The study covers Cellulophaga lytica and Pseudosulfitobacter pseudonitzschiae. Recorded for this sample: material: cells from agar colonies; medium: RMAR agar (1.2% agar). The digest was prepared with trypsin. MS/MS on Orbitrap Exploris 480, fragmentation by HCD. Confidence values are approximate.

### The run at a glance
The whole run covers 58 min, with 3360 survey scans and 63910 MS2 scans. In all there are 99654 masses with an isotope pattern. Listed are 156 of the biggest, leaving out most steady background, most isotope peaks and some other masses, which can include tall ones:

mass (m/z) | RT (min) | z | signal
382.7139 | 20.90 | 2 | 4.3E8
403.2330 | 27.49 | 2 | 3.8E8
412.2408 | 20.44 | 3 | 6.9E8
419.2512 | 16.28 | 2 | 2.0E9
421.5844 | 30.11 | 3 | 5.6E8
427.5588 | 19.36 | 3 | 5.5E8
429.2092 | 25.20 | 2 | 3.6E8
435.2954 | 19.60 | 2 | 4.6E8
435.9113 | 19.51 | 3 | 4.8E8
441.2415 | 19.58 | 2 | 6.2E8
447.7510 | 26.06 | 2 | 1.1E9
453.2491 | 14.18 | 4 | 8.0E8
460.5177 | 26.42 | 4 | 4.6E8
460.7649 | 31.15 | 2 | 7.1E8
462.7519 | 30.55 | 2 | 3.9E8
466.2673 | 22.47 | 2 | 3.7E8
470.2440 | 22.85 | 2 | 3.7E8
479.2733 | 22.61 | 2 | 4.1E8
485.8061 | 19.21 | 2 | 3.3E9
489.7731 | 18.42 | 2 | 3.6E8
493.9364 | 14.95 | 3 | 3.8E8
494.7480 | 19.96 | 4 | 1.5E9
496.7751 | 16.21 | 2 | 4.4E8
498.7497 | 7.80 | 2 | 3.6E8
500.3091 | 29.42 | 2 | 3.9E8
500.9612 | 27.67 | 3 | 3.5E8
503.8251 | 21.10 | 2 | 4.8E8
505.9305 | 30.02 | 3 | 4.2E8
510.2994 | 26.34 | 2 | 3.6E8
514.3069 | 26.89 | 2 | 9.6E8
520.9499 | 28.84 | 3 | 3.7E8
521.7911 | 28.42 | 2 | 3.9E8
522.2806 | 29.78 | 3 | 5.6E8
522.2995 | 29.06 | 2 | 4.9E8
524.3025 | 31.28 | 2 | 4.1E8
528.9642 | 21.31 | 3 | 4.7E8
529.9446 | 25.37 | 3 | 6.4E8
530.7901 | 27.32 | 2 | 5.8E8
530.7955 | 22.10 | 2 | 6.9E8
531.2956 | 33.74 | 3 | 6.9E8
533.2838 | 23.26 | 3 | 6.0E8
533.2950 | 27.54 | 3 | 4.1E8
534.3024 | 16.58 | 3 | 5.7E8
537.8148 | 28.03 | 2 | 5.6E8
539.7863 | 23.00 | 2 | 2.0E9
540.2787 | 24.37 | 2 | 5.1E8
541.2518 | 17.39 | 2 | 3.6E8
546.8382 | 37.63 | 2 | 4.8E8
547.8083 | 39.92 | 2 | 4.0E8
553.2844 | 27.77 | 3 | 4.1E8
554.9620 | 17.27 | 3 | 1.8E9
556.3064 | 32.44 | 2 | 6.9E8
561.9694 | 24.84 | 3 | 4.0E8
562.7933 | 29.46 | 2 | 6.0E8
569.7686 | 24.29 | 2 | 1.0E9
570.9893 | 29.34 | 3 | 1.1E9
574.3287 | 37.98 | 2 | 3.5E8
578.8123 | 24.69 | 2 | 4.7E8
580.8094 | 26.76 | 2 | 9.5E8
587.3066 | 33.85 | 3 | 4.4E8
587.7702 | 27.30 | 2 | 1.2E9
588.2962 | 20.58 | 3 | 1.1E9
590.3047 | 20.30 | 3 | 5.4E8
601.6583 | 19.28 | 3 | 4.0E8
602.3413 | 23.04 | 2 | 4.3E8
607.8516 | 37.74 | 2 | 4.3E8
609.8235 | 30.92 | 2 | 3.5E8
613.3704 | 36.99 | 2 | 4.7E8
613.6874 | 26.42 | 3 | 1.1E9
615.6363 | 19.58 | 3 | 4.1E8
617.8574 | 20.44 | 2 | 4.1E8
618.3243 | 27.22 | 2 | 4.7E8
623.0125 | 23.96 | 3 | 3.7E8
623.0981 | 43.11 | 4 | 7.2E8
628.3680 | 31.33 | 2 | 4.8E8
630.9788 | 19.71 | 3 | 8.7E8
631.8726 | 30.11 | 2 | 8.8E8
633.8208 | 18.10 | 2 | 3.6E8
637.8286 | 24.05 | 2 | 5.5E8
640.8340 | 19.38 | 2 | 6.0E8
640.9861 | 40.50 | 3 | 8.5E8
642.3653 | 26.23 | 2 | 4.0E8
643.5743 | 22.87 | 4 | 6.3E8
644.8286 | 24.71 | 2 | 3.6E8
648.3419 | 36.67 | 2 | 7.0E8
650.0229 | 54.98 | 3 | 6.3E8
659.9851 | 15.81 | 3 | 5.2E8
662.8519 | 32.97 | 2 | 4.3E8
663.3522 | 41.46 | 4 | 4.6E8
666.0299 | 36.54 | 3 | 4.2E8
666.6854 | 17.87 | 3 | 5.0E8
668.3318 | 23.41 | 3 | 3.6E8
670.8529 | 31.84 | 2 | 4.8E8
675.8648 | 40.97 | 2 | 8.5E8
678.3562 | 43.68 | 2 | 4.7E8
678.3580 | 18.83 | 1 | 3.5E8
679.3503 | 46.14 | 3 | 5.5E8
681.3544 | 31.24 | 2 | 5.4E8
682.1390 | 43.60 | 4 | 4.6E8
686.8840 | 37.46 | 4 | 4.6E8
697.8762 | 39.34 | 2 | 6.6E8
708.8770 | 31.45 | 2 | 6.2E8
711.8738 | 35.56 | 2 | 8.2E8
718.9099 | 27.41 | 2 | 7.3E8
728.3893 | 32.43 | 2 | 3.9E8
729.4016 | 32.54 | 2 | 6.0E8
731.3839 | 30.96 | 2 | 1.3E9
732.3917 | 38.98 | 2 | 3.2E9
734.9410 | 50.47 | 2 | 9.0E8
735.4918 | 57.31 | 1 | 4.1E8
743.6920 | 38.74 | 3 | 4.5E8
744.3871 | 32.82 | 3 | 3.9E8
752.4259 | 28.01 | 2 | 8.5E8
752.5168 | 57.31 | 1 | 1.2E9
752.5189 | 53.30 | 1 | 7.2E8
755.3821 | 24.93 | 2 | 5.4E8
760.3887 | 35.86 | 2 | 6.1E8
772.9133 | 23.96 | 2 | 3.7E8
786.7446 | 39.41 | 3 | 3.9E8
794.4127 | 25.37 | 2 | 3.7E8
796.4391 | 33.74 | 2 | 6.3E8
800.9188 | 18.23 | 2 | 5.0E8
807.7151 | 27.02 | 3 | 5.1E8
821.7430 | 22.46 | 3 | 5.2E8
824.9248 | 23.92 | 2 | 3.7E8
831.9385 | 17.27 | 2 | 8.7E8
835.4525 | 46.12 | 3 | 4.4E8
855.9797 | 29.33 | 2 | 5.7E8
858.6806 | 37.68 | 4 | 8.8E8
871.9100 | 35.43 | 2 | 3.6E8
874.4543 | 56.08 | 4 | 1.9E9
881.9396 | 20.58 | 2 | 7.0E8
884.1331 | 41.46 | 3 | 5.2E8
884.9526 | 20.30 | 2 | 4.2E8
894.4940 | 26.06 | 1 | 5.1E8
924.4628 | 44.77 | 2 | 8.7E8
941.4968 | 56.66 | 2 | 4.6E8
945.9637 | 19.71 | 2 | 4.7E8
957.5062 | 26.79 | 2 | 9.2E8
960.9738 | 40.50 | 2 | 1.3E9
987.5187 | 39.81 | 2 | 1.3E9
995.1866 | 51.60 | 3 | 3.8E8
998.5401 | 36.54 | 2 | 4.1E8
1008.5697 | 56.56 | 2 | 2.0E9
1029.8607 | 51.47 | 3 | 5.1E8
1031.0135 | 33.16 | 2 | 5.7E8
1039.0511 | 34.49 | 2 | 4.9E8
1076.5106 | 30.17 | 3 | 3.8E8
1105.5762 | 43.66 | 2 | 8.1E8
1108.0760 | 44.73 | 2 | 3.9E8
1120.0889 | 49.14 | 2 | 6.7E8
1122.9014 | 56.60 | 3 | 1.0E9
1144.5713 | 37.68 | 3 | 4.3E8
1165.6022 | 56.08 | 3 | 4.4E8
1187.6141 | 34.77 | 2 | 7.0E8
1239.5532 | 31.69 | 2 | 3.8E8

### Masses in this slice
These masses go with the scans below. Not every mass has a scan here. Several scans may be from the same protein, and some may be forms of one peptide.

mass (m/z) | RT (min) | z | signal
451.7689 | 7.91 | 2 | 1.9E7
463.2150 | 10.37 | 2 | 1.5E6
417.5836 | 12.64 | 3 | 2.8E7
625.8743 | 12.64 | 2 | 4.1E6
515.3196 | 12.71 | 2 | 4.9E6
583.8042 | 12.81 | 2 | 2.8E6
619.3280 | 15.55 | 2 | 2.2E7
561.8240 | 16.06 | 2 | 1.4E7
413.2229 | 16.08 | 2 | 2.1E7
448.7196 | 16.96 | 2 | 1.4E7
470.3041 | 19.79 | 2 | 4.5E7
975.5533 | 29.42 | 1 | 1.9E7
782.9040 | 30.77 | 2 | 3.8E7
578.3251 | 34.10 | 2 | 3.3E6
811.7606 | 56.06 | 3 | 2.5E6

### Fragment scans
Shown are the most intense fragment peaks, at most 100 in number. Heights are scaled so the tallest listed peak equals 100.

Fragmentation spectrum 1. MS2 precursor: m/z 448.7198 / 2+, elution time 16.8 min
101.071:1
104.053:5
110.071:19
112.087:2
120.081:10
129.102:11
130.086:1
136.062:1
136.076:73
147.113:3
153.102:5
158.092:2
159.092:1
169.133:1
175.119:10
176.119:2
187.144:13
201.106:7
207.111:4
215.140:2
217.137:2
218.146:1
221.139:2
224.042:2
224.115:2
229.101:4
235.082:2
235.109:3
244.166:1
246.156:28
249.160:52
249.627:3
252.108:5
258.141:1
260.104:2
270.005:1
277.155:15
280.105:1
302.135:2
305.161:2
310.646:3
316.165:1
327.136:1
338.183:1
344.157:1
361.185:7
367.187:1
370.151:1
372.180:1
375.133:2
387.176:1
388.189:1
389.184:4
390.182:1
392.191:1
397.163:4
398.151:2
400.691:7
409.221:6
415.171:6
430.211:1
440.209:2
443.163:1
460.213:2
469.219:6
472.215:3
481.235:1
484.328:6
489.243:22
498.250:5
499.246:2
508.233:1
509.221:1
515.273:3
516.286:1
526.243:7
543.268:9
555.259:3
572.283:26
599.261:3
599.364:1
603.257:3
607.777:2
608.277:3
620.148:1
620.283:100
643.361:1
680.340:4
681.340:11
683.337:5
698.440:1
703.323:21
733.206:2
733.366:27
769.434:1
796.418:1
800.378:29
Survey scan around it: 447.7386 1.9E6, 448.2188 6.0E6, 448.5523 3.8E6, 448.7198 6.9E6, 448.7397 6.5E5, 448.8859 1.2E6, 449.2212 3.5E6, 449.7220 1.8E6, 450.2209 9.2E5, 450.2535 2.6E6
Peak labels: 101.071 imm Q, 104.053 imm M, 112.087 imm R-NH3, 136.076 imm Y, 158.092 y1-NH3, 175.119 y1, 246.156 y2, 249.160 a2, 277.155 b2, 302.135 y5-NH3^2+, 310.646 y5^2+, 344.157 y3-NH3, 361.185 y3, 367.187 y6^2+, 375.133 int. MQD, 390.182 b3-H2O, 440.209 precursor-NH3^2+, 472.215 y4-NH3, 489.243 y4, 603.257 y5-NH3, 620.283 y5, 733.366 y6
Rank 1: YLMQDAR
Posterior probability: 0.99
Probably co-isolated: KYNHPMYSFR [z=3] - 409.221 y3, 543.268 b4, 572.283 y4, 703.323 y5, 800.378 y6

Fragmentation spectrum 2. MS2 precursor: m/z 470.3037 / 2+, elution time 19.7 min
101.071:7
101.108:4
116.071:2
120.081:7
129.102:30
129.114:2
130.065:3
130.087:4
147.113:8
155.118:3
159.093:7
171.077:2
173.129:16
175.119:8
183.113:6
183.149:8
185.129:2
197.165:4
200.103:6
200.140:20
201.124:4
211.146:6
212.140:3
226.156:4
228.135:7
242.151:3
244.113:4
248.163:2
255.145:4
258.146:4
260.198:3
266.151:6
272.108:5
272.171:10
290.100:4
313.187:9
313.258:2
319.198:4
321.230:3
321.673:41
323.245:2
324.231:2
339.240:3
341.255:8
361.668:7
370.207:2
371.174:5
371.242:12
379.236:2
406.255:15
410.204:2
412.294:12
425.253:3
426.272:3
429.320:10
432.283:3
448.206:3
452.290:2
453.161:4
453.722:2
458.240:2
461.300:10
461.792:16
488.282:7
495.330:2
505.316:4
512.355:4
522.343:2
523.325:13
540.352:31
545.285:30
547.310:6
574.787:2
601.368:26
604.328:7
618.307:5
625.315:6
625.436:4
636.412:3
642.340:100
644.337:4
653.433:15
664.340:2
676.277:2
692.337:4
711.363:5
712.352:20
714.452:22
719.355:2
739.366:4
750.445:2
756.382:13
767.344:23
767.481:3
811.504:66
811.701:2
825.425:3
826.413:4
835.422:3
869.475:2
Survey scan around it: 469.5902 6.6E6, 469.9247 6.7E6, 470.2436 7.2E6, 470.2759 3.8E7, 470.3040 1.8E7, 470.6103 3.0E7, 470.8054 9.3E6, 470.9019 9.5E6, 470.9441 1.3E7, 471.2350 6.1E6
Peak labels: 101.108 a1, 129.114 imm R, 175.119 y1, 226.156 b2, 321.230 b3-H2O, 324.231 int. PIL, 339.240 b3, 406.255 y7^2+, 461.300 precursor-H2O^2+, 461.792 precursor-NH3^2+, 488.282 y4, 601.368 y5, 714.452 y6, 811.504 y7
Rank 1: KPILEIAR
Posterior probability: 0.99
Probably co-isolated: SRVDSFTGIGDEK [z=3] - 147.113 y1, 448.206 y4, 618.307 y6, 692.337 b6, 719.355 y7

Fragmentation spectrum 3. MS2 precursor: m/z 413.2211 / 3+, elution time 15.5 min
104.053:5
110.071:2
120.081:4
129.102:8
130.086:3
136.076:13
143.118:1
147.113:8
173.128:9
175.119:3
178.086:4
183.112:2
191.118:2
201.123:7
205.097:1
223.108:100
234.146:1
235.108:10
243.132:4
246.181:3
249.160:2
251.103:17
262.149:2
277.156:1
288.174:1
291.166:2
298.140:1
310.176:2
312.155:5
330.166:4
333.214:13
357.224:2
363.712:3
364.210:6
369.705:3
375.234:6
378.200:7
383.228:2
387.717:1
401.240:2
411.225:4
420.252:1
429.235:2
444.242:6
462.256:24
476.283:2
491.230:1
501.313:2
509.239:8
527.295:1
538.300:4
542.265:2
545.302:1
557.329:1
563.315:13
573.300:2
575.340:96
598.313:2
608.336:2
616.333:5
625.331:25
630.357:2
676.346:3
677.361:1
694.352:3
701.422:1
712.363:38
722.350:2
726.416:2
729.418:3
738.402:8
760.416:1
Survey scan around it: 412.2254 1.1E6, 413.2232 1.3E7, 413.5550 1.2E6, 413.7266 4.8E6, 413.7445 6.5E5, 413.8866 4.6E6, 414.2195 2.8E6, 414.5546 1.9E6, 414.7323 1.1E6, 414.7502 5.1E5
Peak labels: 104.053 imm M, 129.102 y1-H2O, 130.086 y1-NH3, 147.113 y1, 234.146 y2, 291.166 y3, 378.200 y4, 491.230 y5-H2O, 509.239 y5, 616.333 b6, 701.422 a7, 729.418 b7
Rank 1: KLETSGLMSGSK
Posterior probability: 0.90
Probably co-isolated: SYIESVK [z=2] - 246.181 y2, 251.103 b2, 333.214 y3, 462.256 y4, 575.340 y5, 738.402 y6

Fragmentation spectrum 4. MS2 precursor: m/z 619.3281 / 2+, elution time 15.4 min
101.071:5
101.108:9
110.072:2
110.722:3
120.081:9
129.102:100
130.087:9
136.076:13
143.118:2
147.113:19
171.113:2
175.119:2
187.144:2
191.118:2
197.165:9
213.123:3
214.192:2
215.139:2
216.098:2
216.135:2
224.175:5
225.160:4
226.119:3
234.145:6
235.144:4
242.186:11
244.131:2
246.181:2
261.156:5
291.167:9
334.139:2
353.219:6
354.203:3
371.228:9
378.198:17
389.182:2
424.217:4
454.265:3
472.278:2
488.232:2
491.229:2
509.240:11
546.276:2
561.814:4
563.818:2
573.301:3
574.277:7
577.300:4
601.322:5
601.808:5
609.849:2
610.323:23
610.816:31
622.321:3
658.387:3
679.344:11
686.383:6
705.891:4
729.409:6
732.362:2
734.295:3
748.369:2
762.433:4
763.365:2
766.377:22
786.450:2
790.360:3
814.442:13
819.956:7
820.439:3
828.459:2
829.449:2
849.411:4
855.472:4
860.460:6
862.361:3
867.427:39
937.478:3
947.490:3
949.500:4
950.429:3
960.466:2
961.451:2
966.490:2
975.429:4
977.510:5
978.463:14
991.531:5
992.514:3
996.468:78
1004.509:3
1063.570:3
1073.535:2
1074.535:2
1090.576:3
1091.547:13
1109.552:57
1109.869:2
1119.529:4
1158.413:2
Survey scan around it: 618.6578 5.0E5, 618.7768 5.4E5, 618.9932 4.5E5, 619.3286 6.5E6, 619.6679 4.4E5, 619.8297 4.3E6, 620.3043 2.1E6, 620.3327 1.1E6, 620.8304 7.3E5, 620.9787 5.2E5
Same neutral mass as scan 3, in a different charge state and at about the same time. The peaks in common include scan 3's b7, y1, y2, y3, y4 and y5.
Peak labels: 101.108 a1, 129.102 y1-H2O, 130.087 y1-NH3, 143.118 int. GL-CO, 147.113 y1, 171.113 int. GL, 214.192 a2, 216.135 y2-H2O, 224.175 b2-H2O, 225.160 b2-NH3, 234.145 y2, 242.186 b2, 291.167 y3, 353.219 b3-H2O, 354.203 b3-NH3, 371.228 b3, 378.198 y4, 454.265 b4-H2O, 472.278 b4, 491.229 y5-H2O, 509.240 y5, 546.276 b11^2+, 610.323 precursor-H2O^2+, 610.816 precursor-NH3^2+, 622.321 y6, 679.344 y7, 729.409 b7, 748.369 y8-H2O, 766.377 y8, 849.411 y9-H2O, 860.460 b8, 867.427 y9, 947.490 b9, 978.463 y10-H2O, 996.468 y10, 1004.509 b10, 1073.535 b11-H2O, 1074.535 b11-H2O isotope, 1091.547 b11, 1109.552 y11
Rank 1: KLETSGLMSGSK
Posterior probability: 0.99

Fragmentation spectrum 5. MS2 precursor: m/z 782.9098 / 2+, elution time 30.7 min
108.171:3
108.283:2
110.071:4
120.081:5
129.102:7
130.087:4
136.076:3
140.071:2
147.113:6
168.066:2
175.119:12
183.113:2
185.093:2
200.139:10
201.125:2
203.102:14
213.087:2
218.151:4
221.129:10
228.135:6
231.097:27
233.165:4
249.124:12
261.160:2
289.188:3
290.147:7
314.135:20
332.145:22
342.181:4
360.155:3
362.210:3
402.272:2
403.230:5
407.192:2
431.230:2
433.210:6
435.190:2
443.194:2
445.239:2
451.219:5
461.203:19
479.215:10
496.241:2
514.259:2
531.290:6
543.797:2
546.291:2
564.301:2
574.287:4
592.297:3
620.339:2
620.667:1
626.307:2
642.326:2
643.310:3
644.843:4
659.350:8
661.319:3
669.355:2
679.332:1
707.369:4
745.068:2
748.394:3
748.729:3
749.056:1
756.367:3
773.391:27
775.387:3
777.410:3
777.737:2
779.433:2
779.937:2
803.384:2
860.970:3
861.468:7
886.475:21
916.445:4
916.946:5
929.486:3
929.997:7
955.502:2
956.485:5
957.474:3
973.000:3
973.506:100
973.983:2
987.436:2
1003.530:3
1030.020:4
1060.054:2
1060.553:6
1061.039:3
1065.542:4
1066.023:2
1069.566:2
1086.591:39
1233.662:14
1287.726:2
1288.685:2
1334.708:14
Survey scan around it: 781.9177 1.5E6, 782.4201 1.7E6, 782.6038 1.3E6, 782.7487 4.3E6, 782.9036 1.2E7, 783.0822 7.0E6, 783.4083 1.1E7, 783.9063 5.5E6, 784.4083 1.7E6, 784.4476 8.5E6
Peak labels: 120.081 imm F, 175.119 y1, 183.113 int. IS-H2O, 200.139 int. LN-CO, 201.125 int. IS, 203.102 a2, 213.087 b2-H2O, 221.129 int. TF-CO, 228.135 int. LN, 231.097 b2, 233.165 int. FI-CO, 249.124 int. TF, 261.160 int. FI, 290.147 y2, 314.135 b3-H2O, 332.145 b3, 362.210 int. TFI, 403.230 y3, 451.219 a4, 461.203 b4-H2O, 479.215 b4, 514.259 y4-NH3, 531.290 y4, 543.797 y9^2+, 564.301 a5, 574.287 b5-H2O, 592.297 b5, 642.326 y5-NH3, 659.350 y5, 661.319 b6-H2O, 679.332 b6, 756.367 y6-NH3, 773.391 y6, 886.475 y7, 955.502 y8-H2O, 956.485 y8-NH3, 973.506 y8, 1069.566 y9-NH3, 1086.591 y9, 1233.662 y10, 1334.708 y11
Rank 1: TETFISLNQQIDR
Posterior probability: 0.90

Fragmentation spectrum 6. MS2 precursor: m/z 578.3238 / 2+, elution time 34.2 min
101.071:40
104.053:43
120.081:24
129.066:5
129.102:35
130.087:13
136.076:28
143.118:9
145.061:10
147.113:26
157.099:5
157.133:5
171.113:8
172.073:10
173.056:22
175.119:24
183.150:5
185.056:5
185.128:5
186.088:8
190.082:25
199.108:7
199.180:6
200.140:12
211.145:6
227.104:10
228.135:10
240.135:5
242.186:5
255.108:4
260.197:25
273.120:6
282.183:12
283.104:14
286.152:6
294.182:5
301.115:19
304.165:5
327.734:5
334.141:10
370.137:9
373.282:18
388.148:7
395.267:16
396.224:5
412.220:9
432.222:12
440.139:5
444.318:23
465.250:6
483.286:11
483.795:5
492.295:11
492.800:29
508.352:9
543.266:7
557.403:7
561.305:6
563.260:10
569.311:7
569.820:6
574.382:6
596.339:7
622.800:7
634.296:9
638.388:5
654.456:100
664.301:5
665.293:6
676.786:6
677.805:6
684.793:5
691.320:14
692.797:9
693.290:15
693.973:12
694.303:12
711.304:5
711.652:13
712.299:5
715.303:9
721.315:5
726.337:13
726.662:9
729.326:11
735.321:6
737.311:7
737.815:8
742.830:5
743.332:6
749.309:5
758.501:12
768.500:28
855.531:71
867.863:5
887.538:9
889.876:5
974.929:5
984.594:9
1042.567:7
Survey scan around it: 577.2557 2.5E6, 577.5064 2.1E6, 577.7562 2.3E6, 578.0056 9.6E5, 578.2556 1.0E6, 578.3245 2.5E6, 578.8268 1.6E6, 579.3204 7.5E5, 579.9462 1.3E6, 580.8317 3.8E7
Peak labels: no assignments
Rank 1: no reliable match

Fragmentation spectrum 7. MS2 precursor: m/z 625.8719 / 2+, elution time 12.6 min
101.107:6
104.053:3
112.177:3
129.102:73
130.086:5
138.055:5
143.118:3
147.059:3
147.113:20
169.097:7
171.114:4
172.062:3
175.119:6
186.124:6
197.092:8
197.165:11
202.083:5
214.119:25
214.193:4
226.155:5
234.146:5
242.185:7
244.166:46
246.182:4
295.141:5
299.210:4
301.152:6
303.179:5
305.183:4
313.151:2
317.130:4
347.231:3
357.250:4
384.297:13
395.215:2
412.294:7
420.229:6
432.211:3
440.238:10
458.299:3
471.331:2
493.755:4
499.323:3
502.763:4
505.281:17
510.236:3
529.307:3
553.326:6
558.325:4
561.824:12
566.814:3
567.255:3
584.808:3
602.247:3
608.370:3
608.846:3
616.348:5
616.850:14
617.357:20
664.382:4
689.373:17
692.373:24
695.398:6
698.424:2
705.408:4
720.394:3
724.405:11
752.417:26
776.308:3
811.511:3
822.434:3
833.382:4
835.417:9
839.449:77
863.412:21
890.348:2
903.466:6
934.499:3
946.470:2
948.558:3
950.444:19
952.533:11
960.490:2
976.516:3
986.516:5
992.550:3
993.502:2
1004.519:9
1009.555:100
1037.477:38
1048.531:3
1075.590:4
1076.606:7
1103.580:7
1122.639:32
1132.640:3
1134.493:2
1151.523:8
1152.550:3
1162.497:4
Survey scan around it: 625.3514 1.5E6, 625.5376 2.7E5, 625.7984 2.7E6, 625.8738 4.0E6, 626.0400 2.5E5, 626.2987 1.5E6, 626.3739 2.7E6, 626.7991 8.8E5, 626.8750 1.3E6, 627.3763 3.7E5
Peak labels: 101.107 a1, 175.119 y1, 214.193 a2, 242.185 b2, 299.210 b3, 303.179 y2, 384.297 a4, 412.294 b4, 420.229 y8^2+, 440.238 y3, 471.331 a5, 499.323 b5, 505.281 y10^2+, 553.326 y4, 561.824 y11^2+, 617.357 precursor-NH3^2+, 695.398 y6, 698.424 b8, 752.417 y7, 811.511 b9, 822.434 y8-NH3, 839.449 y8, 948.558 b10, 952.533 y9, 1009.555 y10, 1076.606 b11, 1122.639 y11
Rank 1: KIGISGAAIHQR
Posterior probability: 0.99

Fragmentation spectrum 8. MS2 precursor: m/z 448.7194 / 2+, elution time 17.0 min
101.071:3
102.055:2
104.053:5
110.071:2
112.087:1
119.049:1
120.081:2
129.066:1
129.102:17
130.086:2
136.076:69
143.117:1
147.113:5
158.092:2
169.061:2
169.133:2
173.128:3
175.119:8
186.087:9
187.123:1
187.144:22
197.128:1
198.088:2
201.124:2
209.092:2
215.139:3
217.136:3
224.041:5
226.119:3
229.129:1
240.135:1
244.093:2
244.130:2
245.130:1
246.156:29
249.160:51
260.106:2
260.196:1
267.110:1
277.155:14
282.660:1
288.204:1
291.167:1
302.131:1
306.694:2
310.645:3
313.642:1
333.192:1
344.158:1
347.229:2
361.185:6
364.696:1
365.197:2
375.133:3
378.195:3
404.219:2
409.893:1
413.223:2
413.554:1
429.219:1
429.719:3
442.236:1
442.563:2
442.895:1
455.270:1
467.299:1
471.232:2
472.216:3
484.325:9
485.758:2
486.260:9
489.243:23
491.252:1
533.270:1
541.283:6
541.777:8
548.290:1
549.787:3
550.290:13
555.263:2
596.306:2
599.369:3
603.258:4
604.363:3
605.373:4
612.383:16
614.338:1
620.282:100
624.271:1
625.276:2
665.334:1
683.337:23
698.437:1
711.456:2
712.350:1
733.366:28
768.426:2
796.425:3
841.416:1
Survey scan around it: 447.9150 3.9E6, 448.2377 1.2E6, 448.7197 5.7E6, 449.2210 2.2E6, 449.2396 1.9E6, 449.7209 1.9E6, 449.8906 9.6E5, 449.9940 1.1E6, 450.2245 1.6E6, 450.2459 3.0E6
The same precursor as scan 1 and at about the same time. Recurring here: that scan's b2, y1, y2, y3, y4, y5, y5^2+ and y6.
Peak labels: 101.071 imm Q, 104.053 imm M, 112.087 imm R-NH3, 136.076 imm Y, 158.092 y1-NH3, 175.119 y1, 217.136 int. LM-CO, 229.129 y2-NH3, 244.093 int. QD, 245.130 int. LM, 246.156 y2, 249.160 a2, 260.106 int. MQ, 277.155 b2, 302.131 y5-NH3^2+, 310.645 y5^2+, 344.158 y3-NH3, 361.185 y3, 375.133 int. MQD, 471.232 y4-H2O, 472.216 y4-NH3, 489.243 y4, 603.258 y5-NH3, 620.282 y5, 733.366 y6
Rank 1: YLMQDAR
Posterior probability: 0.99

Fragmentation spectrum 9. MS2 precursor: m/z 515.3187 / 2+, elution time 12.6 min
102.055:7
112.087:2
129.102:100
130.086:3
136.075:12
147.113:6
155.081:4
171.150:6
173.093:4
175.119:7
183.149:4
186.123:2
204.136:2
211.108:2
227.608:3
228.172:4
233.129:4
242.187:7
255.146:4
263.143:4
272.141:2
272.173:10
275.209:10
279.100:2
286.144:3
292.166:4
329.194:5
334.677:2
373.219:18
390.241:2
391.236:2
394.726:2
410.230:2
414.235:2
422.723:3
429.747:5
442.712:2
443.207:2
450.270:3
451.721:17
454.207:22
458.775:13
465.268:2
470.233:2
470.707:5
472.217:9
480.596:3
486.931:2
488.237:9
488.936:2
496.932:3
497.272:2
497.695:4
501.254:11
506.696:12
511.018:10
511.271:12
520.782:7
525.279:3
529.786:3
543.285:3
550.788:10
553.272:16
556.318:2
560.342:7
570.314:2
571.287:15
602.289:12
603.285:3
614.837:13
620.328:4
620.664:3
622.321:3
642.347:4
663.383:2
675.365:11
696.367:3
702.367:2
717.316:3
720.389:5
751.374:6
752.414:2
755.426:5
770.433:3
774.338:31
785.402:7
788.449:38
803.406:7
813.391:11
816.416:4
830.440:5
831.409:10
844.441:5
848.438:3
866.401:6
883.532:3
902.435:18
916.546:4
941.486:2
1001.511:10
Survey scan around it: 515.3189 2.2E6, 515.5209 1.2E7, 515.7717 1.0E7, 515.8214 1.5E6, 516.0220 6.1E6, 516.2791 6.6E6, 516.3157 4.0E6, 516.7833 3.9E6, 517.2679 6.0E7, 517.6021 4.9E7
Peak labels: 129.102 y1-H2O, 130.086 y1-NH3, 147.113 y1, 242.187 b2, 275.209 y2, 390.241 y3, 394.726 y7^2+, 450.270 y8-NH3^2+, 458.775 y8^2+, 560.342 y5, 675.365 y6, 755.426 b7, 770.433 y7-H2O, 788.449 y7, 883.532 b8, 916.546 y8
Rank 1: IKIDGIDKK
Posterior probability: 0.90

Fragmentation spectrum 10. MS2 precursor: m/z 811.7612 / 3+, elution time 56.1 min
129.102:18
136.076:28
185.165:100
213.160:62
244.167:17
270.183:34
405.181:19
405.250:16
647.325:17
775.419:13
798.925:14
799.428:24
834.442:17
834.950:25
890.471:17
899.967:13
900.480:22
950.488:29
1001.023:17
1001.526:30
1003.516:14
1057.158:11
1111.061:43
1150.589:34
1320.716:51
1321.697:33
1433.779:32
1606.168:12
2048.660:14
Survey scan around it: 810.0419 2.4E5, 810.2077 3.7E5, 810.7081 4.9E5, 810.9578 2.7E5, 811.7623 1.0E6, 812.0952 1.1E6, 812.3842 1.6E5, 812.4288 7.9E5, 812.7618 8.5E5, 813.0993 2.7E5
Peak labels: 129.102 y1-H2O, 136.076 imm Y, 185.165 a2, 213.160 b2, 244.167 y2, 270.183 b3, 405.181 int. TTMA, 647.325 y6, 775.419 y7, 798.925 y14^2+, 799.428 y14^2+ isotope, 834.442 y15^2+, 834.950 y15^2+ isotope, 899.967 y16^2+, 950.488 y17^2+, 1001.023 y18^2+, 1001.526 y18^2+ isotope, 1003.516 y9, 1111.061 y20^2+, 1150.589 y10, 1320.716 y12, 1433.779 y13
Rank 1: VLGYTTMAYIGIFLDKAMSNPK
Posterior probability: 0.99

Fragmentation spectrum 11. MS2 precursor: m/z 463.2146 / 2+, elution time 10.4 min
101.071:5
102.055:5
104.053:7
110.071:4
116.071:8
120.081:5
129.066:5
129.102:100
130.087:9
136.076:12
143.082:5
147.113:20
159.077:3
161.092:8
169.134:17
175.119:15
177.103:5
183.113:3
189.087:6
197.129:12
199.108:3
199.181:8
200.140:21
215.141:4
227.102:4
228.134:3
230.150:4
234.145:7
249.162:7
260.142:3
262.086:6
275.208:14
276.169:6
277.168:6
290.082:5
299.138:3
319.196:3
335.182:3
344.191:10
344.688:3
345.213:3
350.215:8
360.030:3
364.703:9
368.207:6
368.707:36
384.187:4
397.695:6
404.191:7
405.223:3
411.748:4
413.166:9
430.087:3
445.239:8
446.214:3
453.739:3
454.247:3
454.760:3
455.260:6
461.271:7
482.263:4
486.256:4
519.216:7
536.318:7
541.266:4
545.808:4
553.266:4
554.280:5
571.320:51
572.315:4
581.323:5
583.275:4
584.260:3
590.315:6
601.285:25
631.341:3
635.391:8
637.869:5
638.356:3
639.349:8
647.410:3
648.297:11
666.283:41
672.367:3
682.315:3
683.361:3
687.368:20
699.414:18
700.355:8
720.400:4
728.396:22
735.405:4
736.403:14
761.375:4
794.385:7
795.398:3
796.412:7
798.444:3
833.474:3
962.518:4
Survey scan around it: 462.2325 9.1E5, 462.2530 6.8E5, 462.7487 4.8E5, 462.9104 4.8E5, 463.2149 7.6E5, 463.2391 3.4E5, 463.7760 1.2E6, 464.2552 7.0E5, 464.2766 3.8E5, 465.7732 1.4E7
Peak labels: 104.053 imm M, 120.081 imm F, 175.119 y1, 260.142 b2, 397.695 y6^2+, 404.191 y3, 519.216 y4, 666.283 y5, 794.385 y6
Rank 1: MKFDNDR
Posterior probability: 0.90
Probably co-isolated: KLEDDVPEADKK [z=3] - 147.113 y1, 275.208 y2, 461.271 y4, 486.256 b4, 590.315 y5, 601.285 b5, 687.368 y6, 700.355 b6

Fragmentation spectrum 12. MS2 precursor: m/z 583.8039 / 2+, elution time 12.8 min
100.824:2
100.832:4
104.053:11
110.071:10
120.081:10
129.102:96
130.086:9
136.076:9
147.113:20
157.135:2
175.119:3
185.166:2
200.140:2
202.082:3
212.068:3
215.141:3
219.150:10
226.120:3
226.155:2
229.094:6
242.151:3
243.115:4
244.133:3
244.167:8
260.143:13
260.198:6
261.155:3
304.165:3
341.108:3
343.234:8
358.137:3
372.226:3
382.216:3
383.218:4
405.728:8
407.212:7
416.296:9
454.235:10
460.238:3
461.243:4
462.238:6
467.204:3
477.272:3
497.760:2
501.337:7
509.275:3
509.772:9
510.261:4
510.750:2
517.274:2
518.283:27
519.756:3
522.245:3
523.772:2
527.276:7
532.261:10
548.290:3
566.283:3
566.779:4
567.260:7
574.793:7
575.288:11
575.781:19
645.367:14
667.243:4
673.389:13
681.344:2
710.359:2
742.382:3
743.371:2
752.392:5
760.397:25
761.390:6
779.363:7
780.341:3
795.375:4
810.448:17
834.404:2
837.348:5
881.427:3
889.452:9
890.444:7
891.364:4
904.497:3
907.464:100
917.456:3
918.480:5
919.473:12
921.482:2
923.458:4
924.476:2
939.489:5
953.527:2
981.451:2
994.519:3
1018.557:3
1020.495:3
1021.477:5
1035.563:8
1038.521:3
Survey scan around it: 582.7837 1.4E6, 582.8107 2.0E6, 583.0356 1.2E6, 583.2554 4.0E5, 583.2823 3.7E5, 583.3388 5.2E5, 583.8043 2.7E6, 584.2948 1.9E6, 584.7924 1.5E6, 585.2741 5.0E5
Against scan 11, this peptide measures about 241.18 Da heavier. The peaks in common include that scan's b2. Moved by the same mass: scan 11's y1 to 416.296 (y3 here), y3 to 645.367 (y5 here), y4 to 760.397 (y6 here), y5 to 907.464 (y7 here), y6 to 1035.563 (y8 here).
Peak labels: 104.053 imm M, 120.081 imm F, 129.102 y1-H2O, 130.086 y1-NH3, 147.113 y1, 243.115 b2-NH3, 260.143 b2, 260.198 y2, 407.212 b3, 416.296 y3, 454.235 y7^2+, 509.275 y8-H2O^2+, 509.772 y8-NH3^2+, 510.750 b8^2+, 518.283 y8^2+, 522.245 b4, 574.793 precursor-H2O^2+, 575.288 precursor-NH3^2+, 645.367 y5, 742.382 y6-H2O, 743.371 y6-NH3, 760.397 y6, 889.452 y7-H2O, 890.444 y7-NH3, 907.464 y7, 1020.495 b8, 1035.563 y8
Rank 1: MKFDNDRIK
Posterior probability: 0.99
Probably co-isolated: NNEHGDLGALK [z=2] - 229.094 b2, 358.137 b3, 501.337 y5, 667.243 b6, 673.389 y7, 810.448 y8, 837.348 b8, 939.489 y9, 1021.477 b10

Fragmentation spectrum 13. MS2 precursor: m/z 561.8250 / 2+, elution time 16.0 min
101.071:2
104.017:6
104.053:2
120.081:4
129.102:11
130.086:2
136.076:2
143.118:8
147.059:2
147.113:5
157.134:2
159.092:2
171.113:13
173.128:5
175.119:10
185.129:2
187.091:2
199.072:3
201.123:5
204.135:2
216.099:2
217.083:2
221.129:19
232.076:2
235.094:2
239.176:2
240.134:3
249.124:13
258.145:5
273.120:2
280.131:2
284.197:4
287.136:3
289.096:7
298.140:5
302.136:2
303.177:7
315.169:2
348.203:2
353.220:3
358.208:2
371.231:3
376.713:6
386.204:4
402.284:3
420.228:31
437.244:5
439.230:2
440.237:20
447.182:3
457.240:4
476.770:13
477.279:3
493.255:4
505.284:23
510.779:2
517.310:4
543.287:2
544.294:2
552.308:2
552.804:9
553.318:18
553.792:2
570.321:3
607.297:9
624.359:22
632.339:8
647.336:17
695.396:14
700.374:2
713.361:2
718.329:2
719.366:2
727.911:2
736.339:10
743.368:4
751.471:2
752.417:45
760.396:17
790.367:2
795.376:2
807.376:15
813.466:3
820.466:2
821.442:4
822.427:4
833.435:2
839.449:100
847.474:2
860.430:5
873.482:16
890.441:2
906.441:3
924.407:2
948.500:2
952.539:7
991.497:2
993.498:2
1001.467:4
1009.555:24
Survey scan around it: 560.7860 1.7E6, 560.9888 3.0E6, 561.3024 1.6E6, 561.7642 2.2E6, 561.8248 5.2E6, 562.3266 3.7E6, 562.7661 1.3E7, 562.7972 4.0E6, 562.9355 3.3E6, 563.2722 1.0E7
Relative to scan 7, this peptide measures about 128.09 Da lighter. Recurring here: scan 7's y4, y6, y7, y8, y8^2+, y9, y10 and y10^2+. Moved by the same mass: that scan's b3 to 171.113 (b2 here), b4 to 284.197 (b3 here), b5 to 371.231 (b4 here), b8 to 570.321 (b7 here), b10 to 820.466 (b9 here).
Peak labels: 101.071 imm Q, 143.118 a2, 157.134 int. AI-CO, 171.113 b2, 173.128 int. IS-CO, 175.119 y1, 185.129 int. AI, 201.123 int. IS, 216.099 int. SGA, 240.134 int. GIS-H2O, 258.145 int. GIS, 284.197 b3, 287.136 int. SGAA, 303.177 y2, 315.169 int. GISG, 348.203 y6^2+, 353.220 b4-H2O, 371.231 b4, 376.713 y7^2+, 420.228 y8^2+, 440.237 y3, 476.770 y9^2+, 505.284 y10^2+, 553.318 y4, 570.321 b7, 624.359 y5, 695.396 y6, 752.417 y7, 820.466 b9, 821.442 y8-H2O, 822.427 y8-NH3, 839.449 y8, 952.539 y9, 1009.555 y10
Rank 1: IGISGAAIHQR
Posterior probability: 0.99
Probably co-isolated: ESVAENFNGR [z=2] - 217.083 b2, 493.255 y4, 607.297 y5, 736.339 y6, 807.376 y7, 906.441 y8

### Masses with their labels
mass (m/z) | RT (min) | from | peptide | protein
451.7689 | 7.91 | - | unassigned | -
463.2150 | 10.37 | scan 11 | MKFDNDR | Transcriptional regulator, AsnC family (F0RDJ6)
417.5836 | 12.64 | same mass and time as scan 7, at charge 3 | KIGISGAAIHQR | Transcriptional regulator, AsnC family (F0RDJ6)
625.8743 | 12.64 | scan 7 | KIGISGAAIHQR | Transcriptional regulator, AsnC family (F0RDJ6)
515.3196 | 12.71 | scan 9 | IKIDGIDKK | Transcriptional regulator, AsnC family (F0RDJ6)
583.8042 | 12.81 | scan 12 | MKFDNDRIK | Transcriptional regulator, AsnC family (F0RDJ6)
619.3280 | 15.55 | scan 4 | KLETSGLMSGSK | Transcriptional regulator, AsnC family (F0RDJ6)
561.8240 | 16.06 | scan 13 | IGISGAAIHQR | Transcriptional regulator, AsnC family (F0RDJ6)
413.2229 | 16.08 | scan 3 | KLETSGLMSGSK | Transcriptional regulator, AsnC family (F0RDJ6)
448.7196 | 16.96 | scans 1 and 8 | YLMQDAR | Transcriptional regulator, AsnC family (F0RDJ6)
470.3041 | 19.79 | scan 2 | KPILEIAR | Transcriptional regulator, AsnC family (F0RDJ6)
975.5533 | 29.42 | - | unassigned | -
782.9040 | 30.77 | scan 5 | TETFISLNQQIDR | Transcriptional regulator, AsnC family (F0RDJ6)
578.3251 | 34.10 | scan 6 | unassigned | -
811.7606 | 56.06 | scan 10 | VLGYTTMAYIGIFLDKAMSNPK | Transcriptional regulator, AsnC family (F0RDJ6)

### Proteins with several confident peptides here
- Scans 1, 2, 3, 4, 5, 7, 8, 9, 10, 11, 12 and 13: 10 peptides of Transcriptional regulator, AsnC family (Celly_0912, F0RDJ6). These scans cover residues 1-16, 20-46, 49-60, 67-88 and 140-152 of its 156 residues.